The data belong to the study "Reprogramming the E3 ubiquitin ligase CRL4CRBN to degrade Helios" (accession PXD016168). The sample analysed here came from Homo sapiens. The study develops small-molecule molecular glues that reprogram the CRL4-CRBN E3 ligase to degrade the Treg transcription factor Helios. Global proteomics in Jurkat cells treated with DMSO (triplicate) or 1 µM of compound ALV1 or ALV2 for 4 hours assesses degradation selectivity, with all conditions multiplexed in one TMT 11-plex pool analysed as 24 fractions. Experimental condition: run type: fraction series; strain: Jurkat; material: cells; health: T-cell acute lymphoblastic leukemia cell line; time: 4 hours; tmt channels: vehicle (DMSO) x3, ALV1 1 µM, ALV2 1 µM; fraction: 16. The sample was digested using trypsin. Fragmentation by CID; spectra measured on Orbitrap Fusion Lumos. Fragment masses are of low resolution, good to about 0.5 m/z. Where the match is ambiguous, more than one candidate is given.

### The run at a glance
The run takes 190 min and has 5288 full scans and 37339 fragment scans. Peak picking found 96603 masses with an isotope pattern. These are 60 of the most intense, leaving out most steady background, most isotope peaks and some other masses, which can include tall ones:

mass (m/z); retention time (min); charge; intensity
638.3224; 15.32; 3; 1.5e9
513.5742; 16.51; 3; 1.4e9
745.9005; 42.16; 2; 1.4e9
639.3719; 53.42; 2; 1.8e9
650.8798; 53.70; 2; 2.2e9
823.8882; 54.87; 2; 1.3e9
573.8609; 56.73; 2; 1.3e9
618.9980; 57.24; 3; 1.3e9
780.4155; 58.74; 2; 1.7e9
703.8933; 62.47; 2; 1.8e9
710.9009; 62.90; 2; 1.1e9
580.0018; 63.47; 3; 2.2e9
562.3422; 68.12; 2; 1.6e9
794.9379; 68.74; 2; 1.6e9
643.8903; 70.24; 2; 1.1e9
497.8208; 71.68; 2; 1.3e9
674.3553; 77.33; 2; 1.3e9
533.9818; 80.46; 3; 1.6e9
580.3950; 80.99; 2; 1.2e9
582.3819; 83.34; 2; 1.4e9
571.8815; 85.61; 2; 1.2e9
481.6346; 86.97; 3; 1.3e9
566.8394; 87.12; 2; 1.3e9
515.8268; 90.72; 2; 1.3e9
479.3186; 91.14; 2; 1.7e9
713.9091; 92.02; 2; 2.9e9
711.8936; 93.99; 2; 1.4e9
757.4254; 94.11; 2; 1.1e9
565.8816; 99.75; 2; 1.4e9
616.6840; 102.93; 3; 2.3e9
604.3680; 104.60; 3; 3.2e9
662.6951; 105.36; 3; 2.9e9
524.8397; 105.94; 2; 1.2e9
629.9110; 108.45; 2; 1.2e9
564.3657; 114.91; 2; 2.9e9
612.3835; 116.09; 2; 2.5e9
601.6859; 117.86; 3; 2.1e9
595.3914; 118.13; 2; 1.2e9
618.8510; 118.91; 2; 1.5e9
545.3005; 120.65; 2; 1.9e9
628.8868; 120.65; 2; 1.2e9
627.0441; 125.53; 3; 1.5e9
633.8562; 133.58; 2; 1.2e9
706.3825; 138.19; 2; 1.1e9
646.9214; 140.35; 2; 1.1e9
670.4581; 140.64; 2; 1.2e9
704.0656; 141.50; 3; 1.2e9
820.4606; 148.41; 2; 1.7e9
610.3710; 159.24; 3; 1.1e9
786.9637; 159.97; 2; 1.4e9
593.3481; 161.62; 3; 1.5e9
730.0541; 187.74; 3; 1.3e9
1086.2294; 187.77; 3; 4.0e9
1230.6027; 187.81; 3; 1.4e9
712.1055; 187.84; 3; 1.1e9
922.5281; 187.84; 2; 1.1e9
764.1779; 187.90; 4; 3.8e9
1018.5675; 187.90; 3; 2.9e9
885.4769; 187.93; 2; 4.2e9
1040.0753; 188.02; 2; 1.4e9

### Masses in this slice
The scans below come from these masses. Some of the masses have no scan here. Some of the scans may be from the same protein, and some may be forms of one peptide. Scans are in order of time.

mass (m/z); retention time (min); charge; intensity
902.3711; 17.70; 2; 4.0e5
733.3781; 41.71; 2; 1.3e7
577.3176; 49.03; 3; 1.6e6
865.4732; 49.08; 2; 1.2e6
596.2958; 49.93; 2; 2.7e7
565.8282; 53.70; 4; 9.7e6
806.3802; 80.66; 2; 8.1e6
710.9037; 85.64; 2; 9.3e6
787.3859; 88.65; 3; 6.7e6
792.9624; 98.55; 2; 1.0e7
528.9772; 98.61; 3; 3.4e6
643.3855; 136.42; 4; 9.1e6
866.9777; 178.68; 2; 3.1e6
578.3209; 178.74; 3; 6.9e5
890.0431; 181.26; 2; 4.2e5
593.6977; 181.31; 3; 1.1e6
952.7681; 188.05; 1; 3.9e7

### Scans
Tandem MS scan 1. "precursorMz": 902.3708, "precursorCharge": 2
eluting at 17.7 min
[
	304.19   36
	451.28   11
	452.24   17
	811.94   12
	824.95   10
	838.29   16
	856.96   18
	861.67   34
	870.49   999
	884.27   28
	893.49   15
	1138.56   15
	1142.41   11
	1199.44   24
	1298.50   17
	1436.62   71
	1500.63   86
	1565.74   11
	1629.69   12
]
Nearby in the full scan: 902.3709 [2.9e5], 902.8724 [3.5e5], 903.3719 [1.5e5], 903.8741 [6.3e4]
Putative peptide: [TMT6plex]-EM[Oxidation]VGGC[Carbamidomethyl]C[Carbamidomethyl]VC[Carbamidomethyl]SDER, 90%
From: Protein AF-17 (MLLT6, P55198)
Identified fragments:
ion	m/z
y2	304.19
y9	1142.41
y10	1199.44
b8	1138.56
b11	1500.63
b12	1629.69

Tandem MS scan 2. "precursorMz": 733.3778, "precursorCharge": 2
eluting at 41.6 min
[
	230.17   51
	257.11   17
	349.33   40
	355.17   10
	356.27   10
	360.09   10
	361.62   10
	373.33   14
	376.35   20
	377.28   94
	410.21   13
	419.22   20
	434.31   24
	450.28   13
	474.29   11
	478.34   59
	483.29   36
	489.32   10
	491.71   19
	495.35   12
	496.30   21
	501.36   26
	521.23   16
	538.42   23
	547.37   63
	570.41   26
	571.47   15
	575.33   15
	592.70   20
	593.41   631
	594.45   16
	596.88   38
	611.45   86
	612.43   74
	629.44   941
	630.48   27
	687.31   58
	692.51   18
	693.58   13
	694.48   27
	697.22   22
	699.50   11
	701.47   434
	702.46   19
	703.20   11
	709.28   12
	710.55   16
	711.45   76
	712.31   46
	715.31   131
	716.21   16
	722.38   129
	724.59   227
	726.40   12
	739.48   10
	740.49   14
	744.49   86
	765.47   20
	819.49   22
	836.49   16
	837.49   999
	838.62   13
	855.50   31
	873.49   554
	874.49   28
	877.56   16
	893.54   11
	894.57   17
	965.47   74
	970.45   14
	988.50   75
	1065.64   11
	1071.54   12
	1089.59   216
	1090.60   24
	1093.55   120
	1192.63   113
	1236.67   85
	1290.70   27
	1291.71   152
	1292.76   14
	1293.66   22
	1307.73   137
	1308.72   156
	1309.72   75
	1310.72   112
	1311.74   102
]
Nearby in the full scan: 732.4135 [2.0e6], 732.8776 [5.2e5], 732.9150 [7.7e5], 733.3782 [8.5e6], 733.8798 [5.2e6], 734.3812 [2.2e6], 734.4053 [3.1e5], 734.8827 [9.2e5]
Putative peptide: [TMT6plex]-FTDEDQQVVR, 99%
From: GTPase IMAP family member 6 (GIMAP6, Q6P9H5)
Identified fragments:
ion	m/z
y4	501.36
y5	629.44
y6	744.49
y7	873.49
y8	988.50
y9	1089.59
b1	377.28
b2	478.34
b3	593.41
b4	722.38
b5	837.49
b6	965.47
b7	1093.55
b8	1192.63
b9	1291.71
y4-H2O	483.29
y5-H2O	611.45
y7-H2O	855.50
b5-H2O	819.49
a1	349.33
a4	694.48
p-H2O²⁺	724.59
b3 iso1	594.45
y5 iso1	630.48
b5 iso1	838.62
y7 iso1	874.49
y9 iso1	1090.60
b9 iso1	1292.76

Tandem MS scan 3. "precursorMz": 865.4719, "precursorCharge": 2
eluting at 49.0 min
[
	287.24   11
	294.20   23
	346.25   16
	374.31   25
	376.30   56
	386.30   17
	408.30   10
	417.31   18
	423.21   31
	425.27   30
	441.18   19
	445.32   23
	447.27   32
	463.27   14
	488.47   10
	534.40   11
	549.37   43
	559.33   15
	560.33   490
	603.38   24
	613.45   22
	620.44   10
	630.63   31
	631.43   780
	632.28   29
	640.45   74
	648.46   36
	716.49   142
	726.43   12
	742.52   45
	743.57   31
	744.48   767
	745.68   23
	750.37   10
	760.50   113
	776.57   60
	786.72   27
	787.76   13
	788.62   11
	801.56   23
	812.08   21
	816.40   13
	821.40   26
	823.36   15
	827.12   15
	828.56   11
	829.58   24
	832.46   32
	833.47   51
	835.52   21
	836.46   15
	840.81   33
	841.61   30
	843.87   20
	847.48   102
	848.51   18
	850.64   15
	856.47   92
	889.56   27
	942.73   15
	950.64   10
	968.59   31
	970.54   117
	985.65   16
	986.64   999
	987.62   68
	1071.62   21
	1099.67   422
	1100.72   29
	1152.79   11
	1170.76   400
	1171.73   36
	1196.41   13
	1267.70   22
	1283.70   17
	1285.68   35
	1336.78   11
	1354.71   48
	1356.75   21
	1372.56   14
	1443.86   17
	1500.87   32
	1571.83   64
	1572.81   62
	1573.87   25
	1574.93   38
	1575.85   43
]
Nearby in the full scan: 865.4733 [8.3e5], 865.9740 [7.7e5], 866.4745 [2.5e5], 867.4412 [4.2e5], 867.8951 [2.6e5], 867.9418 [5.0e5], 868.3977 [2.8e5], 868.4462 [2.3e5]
Putative peptide: [TMT6plex]-GSADALPEEPSAK[TMT6plex], 99%
From: Ubiquitin carboxyl-terminal hydrolase 14 (USP14, P54578)
Identified fragments:
ion	m/z
y1	376.30
y2	447.27
y3	534.40
y4	631.43
y5	760.50
y6	889.56
y7	986.64
y8	1099.67
y9	1170.76
y10	1285.68
y11	1356.75
b2	374.31
b3	445.32
b4	560.33
b6	744.48
b8	970.54
b11	1283.70
b12	1354.71
y5-H2O	742.52
y7-H2O	968.59
y10-H2O	1267.70
a5	603.38
a6	716.49
a9	1071.62
p-H2O²⁺	856.47
y4 iso1	632.28
y7 iso1	987.62
y8 iso1	1100.72
y9 iso1	1171.73

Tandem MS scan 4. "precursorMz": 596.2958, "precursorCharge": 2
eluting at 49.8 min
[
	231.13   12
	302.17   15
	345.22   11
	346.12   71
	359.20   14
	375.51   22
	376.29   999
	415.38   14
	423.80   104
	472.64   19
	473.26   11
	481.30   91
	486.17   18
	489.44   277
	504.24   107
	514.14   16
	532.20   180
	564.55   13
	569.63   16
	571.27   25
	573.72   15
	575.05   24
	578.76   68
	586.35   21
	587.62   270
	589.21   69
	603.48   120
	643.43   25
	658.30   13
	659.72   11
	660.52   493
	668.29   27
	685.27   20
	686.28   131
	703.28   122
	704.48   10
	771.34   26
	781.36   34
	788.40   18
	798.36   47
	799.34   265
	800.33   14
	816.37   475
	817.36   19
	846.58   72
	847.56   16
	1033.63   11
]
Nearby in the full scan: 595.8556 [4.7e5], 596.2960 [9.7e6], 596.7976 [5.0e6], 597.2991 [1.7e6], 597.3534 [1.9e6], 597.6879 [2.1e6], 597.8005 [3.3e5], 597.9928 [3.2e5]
Putative peptide: DDDWGNIK[TMT6plex], 99%
From: Ubiquitin carboxyl-terminal hydrolase 14 (USP14, P54578)
Identified fragments:
ion	m/z
y1	376.29
y2	489.44
y3	603.48
y4	660.52
y5	846.58
y5²⁺	423.80
y6²⁺	481.30
b3	346.12
b4	532.20
b5	589.21
b6	703.28
b7	816.37
y3-NH3	586.35
y4-NH3	643.43
b5-H2O	571.27
b6-H2O	685.27
b6-NH3	686.28
b7-H2O	798.36
b7-NH3	799.34
a4	504.24
p-H2O²⁺	587.62
b6 iso1	704.48
b7-NH3 iso1	800.33
b7 iso1	817.36
y5 iso1	847.56

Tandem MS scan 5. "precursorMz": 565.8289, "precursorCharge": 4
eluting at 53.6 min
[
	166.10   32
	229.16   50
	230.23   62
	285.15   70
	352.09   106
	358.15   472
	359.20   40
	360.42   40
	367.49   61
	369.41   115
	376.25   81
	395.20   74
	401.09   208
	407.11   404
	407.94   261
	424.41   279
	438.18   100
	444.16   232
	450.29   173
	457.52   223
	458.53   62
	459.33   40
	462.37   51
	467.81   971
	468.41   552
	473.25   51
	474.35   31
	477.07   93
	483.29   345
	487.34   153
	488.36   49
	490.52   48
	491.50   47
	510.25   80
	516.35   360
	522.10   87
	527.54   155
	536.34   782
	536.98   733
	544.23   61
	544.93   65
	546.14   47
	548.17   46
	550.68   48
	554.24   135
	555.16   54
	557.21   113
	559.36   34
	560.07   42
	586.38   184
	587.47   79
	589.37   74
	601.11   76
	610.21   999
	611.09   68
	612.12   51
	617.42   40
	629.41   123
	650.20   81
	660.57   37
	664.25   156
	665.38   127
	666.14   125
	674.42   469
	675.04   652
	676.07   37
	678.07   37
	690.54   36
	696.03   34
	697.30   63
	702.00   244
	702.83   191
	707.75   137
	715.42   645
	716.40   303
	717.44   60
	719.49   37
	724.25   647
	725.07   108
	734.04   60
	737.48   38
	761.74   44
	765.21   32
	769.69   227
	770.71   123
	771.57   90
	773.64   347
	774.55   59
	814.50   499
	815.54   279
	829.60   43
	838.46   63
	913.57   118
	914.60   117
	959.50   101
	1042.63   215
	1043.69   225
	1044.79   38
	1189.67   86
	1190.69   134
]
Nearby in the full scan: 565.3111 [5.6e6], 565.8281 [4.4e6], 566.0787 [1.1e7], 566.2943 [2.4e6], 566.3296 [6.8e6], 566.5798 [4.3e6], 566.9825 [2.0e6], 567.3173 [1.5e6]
Putative peptide: [TMT6plex]-EQVEVVEFHSNK[TMT6plex]K[TMT6plex], 99%
From: 40S small subunit processome assembly factor 1 (FSAF1, Q8NDD1)
Identified fragments:
ion	m/z
y1	376.25
y3²⁺	424.41
y4²⁺	467.81
y5²⁺	536.34
y6²⁺	610.21
y6³⁺	407.11
y7²⁺	674.42
y7³⁺	450.29
y8²⁺	724.25
y8³⁺	483.29
y9²⁺	773.64
y9³⁺	516.35
b2	487.34
b3	586.38
b4	715.42
b5	814.50
b6	913.57
b6²⁺	457.52
b7	1042.63
b7²⁺	522.10
b8	1189.67
b9²⁺	664.25
b10²⁺	707.75
b2 iso1	488.36
b3 iso1	587.47
b4 iso1	716.40
b5 iso1	815.54

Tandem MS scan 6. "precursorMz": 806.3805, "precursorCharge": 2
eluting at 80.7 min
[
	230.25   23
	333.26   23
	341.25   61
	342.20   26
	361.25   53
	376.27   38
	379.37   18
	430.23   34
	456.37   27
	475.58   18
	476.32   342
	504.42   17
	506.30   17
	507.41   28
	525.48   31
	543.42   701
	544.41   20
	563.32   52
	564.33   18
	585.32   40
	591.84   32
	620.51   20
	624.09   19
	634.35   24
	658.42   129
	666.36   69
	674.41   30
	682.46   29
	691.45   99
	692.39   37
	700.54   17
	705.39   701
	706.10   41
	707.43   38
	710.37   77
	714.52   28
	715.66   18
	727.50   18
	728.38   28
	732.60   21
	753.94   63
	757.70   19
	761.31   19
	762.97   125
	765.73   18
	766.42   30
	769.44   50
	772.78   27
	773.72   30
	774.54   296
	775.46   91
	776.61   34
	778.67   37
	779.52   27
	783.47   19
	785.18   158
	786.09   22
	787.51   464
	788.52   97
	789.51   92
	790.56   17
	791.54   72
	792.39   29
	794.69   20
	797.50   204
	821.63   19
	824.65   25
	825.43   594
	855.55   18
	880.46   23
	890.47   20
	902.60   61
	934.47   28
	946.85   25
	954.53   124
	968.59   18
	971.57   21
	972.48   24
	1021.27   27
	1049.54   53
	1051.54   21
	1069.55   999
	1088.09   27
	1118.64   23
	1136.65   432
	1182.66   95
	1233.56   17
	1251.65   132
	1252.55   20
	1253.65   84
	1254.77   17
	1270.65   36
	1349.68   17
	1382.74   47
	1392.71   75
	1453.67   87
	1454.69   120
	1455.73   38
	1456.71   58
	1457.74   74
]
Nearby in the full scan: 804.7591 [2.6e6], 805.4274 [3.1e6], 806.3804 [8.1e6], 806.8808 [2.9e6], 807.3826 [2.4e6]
Putative peptide: [TMT6plex]-MDSFDEDLARPS, 99%
From: Thyroid hormone receptor-associated protein 3 (THRAP3, Q9Y2W1)
Identified fragments:
ion	m/z
y4	430.23
y5	543.42
y6	658.42
y7	787.51
y8	902.60
y9	1049.54
y10	1136.65
y11	1251.65
b1	361.25
b2	476.32
b3	563.32
b4	710.37
b5	825.43
b6	954.53
b7	1069.55
b8	1182.66
b9	1253.65
b10²⁺	705.39
y3-H2O	341.25
y7-H2O	769.44
y10-H2O	1118.64
b7-H2O	1051.54
b10-NH3	1392.71
a1	333.26
a4	682.46
y5 iso1	544.41
b3 iso1	564.33
y7 iso1	788.52
y11 iso1	1252.55
b9 iso1	1254.77

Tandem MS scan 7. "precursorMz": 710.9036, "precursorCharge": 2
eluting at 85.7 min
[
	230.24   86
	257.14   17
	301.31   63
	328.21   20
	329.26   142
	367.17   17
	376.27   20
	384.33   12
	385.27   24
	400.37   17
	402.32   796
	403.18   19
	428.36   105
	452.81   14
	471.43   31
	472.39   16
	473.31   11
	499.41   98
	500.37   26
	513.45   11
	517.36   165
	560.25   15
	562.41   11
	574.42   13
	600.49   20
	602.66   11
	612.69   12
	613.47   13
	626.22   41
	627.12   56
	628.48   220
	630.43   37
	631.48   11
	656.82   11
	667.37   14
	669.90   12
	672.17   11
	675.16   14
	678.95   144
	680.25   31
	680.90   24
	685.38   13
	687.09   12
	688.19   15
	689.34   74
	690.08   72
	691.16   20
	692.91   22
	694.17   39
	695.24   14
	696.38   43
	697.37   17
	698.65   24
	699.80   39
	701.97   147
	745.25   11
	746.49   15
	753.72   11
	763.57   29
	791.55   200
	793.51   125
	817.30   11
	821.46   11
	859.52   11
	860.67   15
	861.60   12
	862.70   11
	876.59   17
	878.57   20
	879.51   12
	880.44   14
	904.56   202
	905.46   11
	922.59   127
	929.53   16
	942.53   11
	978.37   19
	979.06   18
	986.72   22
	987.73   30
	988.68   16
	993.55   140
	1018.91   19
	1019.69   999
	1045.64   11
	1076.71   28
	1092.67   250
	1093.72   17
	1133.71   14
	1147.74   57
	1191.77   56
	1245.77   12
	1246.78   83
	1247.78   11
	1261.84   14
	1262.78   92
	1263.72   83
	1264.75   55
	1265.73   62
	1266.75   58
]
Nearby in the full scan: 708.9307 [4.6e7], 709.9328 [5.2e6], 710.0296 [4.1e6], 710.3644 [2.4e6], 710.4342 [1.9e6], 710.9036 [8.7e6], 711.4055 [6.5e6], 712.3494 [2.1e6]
Putative peptide: [TMT6plex]-VVAEYLN[Deamidated]GAVR, 99%
From: Large ribosomal subunit protein mL43 (MRPL43, Q8N983)
Identified fragments:
ion	m/z
y4	402.32
y5	517.36
y6	630.43
y7	793.51
y8	922.59
y9	993.55
y10	1092.67
b1	329.26
b2	428.36
b3	499.41
b4	628.48
b5	791.55
b7	1019.69
b8	1076.71
b9	1147.74
b10	1246.78
y4-NH3	385.27
a1	301.31
a3	471.43
a5	763.57
b6 or y8-H2O	904.56
p-H2O²⁺	701.97
y4 iso1	403.18
y6 iso1	631.48
y10 iso1	1093.72
b10 iso1	1247.78

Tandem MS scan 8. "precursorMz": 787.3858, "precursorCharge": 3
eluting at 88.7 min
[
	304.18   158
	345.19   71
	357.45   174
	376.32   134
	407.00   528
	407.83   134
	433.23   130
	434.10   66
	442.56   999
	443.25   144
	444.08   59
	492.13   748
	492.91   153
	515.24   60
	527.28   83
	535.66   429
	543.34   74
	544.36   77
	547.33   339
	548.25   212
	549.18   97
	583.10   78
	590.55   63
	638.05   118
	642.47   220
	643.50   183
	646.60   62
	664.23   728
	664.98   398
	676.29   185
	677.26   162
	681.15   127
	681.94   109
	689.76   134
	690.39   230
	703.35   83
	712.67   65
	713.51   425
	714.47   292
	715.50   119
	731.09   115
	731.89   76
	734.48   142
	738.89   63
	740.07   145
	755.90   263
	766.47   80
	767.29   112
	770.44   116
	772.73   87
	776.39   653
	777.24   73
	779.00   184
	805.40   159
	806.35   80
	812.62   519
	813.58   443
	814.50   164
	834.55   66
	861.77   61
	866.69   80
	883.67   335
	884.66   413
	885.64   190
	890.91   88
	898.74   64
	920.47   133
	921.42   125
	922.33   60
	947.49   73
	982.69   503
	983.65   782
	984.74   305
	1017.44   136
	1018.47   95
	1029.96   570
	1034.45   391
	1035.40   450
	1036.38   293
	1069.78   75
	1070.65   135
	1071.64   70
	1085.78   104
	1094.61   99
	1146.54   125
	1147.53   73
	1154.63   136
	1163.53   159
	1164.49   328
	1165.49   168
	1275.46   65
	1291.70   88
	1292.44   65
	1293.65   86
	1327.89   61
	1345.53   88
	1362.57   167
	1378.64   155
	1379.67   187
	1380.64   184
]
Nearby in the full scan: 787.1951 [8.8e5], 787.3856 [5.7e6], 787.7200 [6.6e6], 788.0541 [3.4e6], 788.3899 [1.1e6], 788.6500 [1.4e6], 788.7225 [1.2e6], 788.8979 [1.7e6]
Putative peptide: [TMT6plex]-ELAVAVAVSQENDEENEER, 99%
From: Peptidylprolyl isomerase domain and WD repeat-containing protein 1 (PPWD1, Q96BP3)
Identified fragments:
ion	m/z
y2	304.18
y3	433.23
y4	547.33
y5	676.29
y6	805.40
y7	920.47
y8	1034.45
y9	1163.53
y10	1291.70
y10²⁺	646.60
y11	1378.64
y11²⁺	689.76
b3	543.34
b4	642.47
b5	713.51
b6	812.62
b6²⁺	407.00
b7	883.67
b8	982.69
b9	1069.78
b9²⁺	535.66
b11²⁺	664.23
y8-NH3	1017.44
b10-H2O²⁺	590.55
b15-H2O²⁺	898.74
y6 iso1	806.35
y8-NH3 iso1	1018.47

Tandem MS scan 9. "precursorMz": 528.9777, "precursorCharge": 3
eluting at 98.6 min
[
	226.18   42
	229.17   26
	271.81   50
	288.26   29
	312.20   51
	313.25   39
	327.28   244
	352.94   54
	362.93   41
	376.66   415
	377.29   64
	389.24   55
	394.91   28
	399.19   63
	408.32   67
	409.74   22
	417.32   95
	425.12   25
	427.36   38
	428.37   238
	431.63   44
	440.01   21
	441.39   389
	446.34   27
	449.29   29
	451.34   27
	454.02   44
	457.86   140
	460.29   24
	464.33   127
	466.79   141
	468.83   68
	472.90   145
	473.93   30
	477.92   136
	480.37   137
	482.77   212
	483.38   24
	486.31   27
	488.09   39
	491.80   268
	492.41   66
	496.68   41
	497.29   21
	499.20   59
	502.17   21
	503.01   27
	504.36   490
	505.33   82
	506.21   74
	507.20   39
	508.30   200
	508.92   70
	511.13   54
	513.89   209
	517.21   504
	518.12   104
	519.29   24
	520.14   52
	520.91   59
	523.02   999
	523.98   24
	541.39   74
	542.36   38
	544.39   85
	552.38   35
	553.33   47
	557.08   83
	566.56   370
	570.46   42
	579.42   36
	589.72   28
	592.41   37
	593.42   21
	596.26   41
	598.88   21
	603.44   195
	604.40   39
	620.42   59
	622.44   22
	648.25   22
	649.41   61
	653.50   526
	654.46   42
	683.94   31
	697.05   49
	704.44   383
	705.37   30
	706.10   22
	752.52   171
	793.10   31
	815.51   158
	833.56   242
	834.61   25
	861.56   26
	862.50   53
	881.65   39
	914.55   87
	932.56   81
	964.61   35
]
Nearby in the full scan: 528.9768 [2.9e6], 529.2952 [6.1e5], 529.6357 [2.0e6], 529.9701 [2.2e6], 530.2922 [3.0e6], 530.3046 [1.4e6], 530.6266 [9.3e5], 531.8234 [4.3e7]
Putative peptide: [TMT6plex]-VVPQVETVDTLR, 99%
From: Mitogen-activated protein kinase kinase kinase 4 (MAP3K4, Q9Y6R4)
Identified fragments:
ion	m/z
y2	288.26
y3	389.24
y4	504.36
y5	603.44
y6	704.44
y7	833.56
y7²⁺	417.32
y8	932.56
y8²⁺	466.79
y10²⁺	579.42
b2	428.37
b4	653.50
b4²⁺	327.28
b5	752.52
b6	881.65
b6²⁺	441.39
b7²⁺	491.80
y4-H2O	486.31
y7-H2O	815.51
y8-H2O	914.55
y8-H2O²⁺	457.86
b7-H2O²⁺	482.77
p-H2O³⁺	523.02
y4 iso1	505.33
y5 iso1	604.40
b4 iso1	654.46
y6 iso1	705.37
y7 iso1	834.61

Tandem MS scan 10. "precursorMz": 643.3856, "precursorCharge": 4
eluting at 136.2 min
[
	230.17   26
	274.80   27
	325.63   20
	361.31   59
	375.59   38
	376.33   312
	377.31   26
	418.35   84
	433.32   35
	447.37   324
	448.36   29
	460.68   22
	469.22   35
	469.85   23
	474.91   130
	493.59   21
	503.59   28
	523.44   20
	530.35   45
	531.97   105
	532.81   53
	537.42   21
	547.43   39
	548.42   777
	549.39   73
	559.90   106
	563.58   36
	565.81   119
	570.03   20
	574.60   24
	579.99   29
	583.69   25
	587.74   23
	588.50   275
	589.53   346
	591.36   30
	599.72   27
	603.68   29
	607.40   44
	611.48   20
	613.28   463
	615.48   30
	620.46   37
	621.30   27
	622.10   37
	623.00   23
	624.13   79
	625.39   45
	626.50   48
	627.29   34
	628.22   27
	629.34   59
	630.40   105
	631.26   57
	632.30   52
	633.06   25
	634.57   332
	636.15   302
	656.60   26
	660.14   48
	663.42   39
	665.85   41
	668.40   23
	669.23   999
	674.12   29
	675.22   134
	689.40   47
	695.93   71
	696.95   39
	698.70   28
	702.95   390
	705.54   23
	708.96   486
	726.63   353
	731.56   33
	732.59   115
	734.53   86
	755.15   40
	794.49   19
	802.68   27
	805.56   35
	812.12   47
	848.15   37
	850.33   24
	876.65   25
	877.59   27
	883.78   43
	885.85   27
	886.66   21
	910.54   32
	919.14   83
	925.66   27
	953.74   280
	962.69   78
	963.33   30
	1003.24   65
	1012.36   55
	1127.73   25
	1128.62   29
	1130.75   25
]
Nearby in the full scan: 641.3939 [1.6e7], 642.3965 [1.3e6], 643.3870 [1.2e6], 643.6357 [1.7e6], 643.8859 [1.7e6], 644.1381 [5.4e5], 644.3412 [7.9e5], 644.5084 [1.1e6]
Putative peptide: [TMT6plex]-AVHLANLNLVPHSVAASVTAK[TMT6plex], 99%
From: Zinc finger protein 592 (ZNF592, Q92610)
Identified fragments:
ion	m/z
y1	376.33
y2	447.37
y3	548.42
y5	734.53
y6	805.56
y7	876.65
b3	537.42
b6²⁺	418.35
b7²⁺	474.91
b9²⁺	588.50
b14³⁺	565.81
b15³⁺	589.53
b16²⁺	919.14
b16³⁺	613.28
b18³⁺	675.22
b19³⁺	708.96
b20³⁺	732.59
y4-NH3	630.40
b14-H2O³⁺	559.90
b17-H2O²⁺	953.74
b8²⁺ or y9²⁺	531.97
y1 iso1	377.31
y2 iso1	448.36
y3 iso1	549.39
y4-NH3 iso1	631.26

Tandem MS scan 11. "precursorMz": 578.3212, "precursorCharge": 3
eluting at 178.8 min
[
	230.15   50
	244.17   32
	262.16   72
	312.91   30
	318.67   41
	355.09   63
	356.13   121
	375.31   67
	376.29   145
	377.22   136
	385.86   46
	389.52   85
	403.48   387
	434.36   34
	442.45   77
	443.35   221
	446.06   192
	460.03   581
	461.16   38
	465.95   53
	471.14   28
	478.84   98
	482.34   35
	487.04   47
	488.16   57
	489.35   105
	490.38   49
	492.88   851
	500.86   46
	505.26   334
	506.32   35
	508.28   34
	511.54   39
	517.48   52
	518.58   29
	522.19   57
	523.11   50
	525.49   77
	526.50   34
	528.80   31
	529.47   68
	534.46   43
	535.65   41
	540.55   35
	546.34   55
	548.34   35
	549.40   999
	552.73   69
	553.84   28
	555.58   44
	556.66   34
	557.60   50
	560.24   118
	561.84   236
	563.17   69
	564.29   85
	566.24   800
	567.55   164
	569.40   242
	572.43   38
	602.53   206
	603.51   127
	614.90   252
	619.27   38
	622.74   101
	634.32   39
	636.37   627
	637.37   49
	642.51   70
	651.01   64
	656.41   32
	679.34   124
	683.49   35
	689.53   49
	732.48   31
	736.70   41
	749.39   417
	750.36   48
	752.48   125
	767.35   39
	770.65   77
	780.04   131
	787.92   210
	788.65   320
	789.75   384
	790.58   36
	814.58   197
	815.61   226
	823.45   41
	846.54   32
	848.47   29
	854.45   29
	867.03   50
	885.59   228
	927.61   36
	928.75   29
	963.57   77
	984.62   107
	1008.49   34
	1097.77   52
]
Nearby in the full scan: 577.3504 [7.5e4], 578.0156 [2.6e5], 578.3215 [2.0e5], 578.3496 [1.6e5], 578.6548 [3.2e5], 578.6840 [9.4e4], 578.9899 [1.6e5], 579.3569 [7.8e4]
Putative peptide: [TMT6plex]-IVSLQDVLMQDSR, 99%
From: Cyclin-dependent kinase 1 (CDK1, P06493)
Identified fragments:
ion	m/z
y2	262.16
y3	377.22
y4	505.26
y5	636.37
y6	749.39
y6²⁺	375.31
y7	848.47
y8	963.57
y8²⁺	482.34
y9²⁺	546.34
b2	442.45
b3	529.47
b4	642.51
b6	885.59
b6²⁺	443.35
b7	984.62
b7²⁺	492.88
b8	1097.77
b8²⁺	549.40
b9²⁺	614.90
b10²⁺	679.34
b12²⁺	780.04
y5-NH3	619.27
b5-H2O	752.48
y4 iso1	506.32
y6 iso1	750.36

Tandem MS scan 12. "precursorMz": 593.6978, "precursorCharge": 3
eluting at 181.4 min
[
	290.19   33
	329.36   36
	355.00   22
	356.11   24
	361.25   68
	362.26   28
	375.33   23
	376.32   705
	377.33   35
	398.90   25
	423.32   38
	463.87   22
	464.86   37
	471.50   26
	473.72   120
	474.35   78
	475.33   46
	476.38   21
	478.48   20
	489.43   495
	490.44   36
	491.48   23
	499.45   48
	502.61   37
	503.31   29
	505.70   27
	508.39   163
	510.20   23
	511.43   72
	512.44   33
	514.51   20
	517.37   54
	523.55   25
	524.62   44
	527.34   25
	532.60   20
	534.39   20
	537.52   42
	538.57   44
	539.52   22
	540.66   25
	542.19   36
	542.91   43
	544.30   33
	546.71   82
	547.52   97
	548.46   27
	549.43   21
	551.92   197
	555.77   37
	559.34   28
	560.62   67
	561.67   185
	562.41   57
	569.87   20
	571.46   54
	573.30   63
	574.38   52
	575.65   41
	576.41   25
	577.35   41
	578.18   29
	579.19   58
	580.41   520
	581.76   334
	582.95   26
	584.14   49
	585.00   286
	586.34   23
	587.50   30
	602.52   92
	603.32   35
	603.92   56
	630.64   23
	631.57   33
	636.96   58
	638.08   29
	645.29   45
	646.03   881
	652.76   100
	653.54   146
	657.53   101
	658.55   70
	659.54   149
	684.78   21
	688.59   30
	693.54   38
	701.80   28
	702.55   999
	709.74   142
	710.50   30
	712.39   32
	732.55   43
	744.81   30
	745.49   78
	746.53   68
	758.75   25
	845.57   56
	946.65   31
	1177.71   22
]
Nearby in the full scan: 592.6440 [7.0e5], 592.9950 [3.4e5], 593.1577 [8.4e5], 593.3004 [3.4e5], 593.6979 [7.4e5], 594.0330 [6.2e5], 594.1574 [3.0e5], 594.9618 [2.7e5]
Putative peptide: [TMT6plex]-GANIFLTSSGLIK[TMT6plex], 99%
From: Mitogen-activated protein kinase kinase kinase 4 (MAP3K4, Q9Y6R4)
Identified fragments:
ion	m/z
y1	376.32
y2	489.43
y3	602.52
y4	659.54
b5	732.55
b6	845.57
b7	946.65
b7²⁺	473.72
b10	1177.71
b11²⁺	646.03
b12²⁺	702.55
b8-H2O²⁺	508.39
b9-H2O²⁺	551.92
b10-H2O²⁺	580.41
y1 iso1	377.33
y2 iso1	490.44

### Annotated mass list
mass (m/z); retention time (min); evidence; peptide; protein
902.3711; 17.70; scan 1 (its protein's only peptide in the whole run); [TMT6plex]-EM[Oxidation]VGGC[Carbamidomethyl]C[Carbamidomethyl]VC[Carbamidomethyl]SDER; MLLT6 (rests on one peptide)
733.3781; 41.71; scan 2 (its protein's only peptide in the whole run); [TMT6plex]-FTDEDQQVVR; GIMAP6 (rests on one peptide)
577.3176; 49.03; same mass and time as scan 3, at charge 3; [TMT6plex]-GSADALPEEPSAK[TMT6plex]; USP14
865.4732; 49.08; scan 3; [TMT6plex]-GSADALPEEPSAK[TMT6plex]; USP14
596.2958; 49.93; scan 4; DDDWGNIK[TMT6plex]; USP14
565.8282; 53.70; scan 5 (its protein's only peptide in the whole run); [TMT6plex]-EQVEVVEFHSNK[TMT6plex]K[TMT6plex]; FSAF1 (rests on one peptide)
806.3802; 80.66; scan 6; [TMT6plex]-MDSFDEDLARPS; THRAP3
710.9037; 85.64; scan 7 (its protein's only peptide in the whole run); [TMT6plex]-VVAEYLN[Deamidated]GAVR; MRPL43 (rests on one peptide)
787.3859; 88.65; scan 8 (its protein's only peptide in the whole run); [TMT6plex]-ELAVAVAVSQENDEENEER; PPWD1 (rests on one peptide)
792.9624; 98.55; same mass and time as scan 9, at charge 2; [TMT6plex]-VVPQVETVDTLR; MAP3K4
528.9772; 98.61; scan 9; [TMT6plex]-VVPQVETVDTLR; MAP3K4
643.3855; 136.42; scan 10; [TMT6plex]-AVHLANLNLVPHSVAASVTAK[TMT6plex]; ZNF592
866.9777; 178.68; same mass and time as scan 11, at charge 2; [TMT6plex]-IVSLQDVLMQDSR; CDK1
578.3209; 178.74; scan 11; [TMT6plex]-IVSLQDVLMQDSR; CDK1
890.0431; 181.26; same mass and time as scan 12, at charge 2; [TMT6plex]-GANIFLTSSGLIK[TMT6plex]; MAP3K4
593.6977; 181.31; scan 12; [TMT6plex]-GANIFLTSSGLIK[TMT6plex]; MAP3K4
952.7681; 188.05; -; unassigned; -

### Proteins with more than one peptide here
- Scans 3 and 4: 2 peptides of Ubiquitin carboxyl-terminal hydrolase 14 (USP14, P54578). These scans cover residues 55-62 and 73-85 of its 494 residues.
- Scans 9 and 12: 2 peptides of Mitogen-activated protein kinase kinase kinase 4 (MAP3K4, Q9Y6R4). These scans cover residues 927-938 and 1466-1478 of its 1608 residues.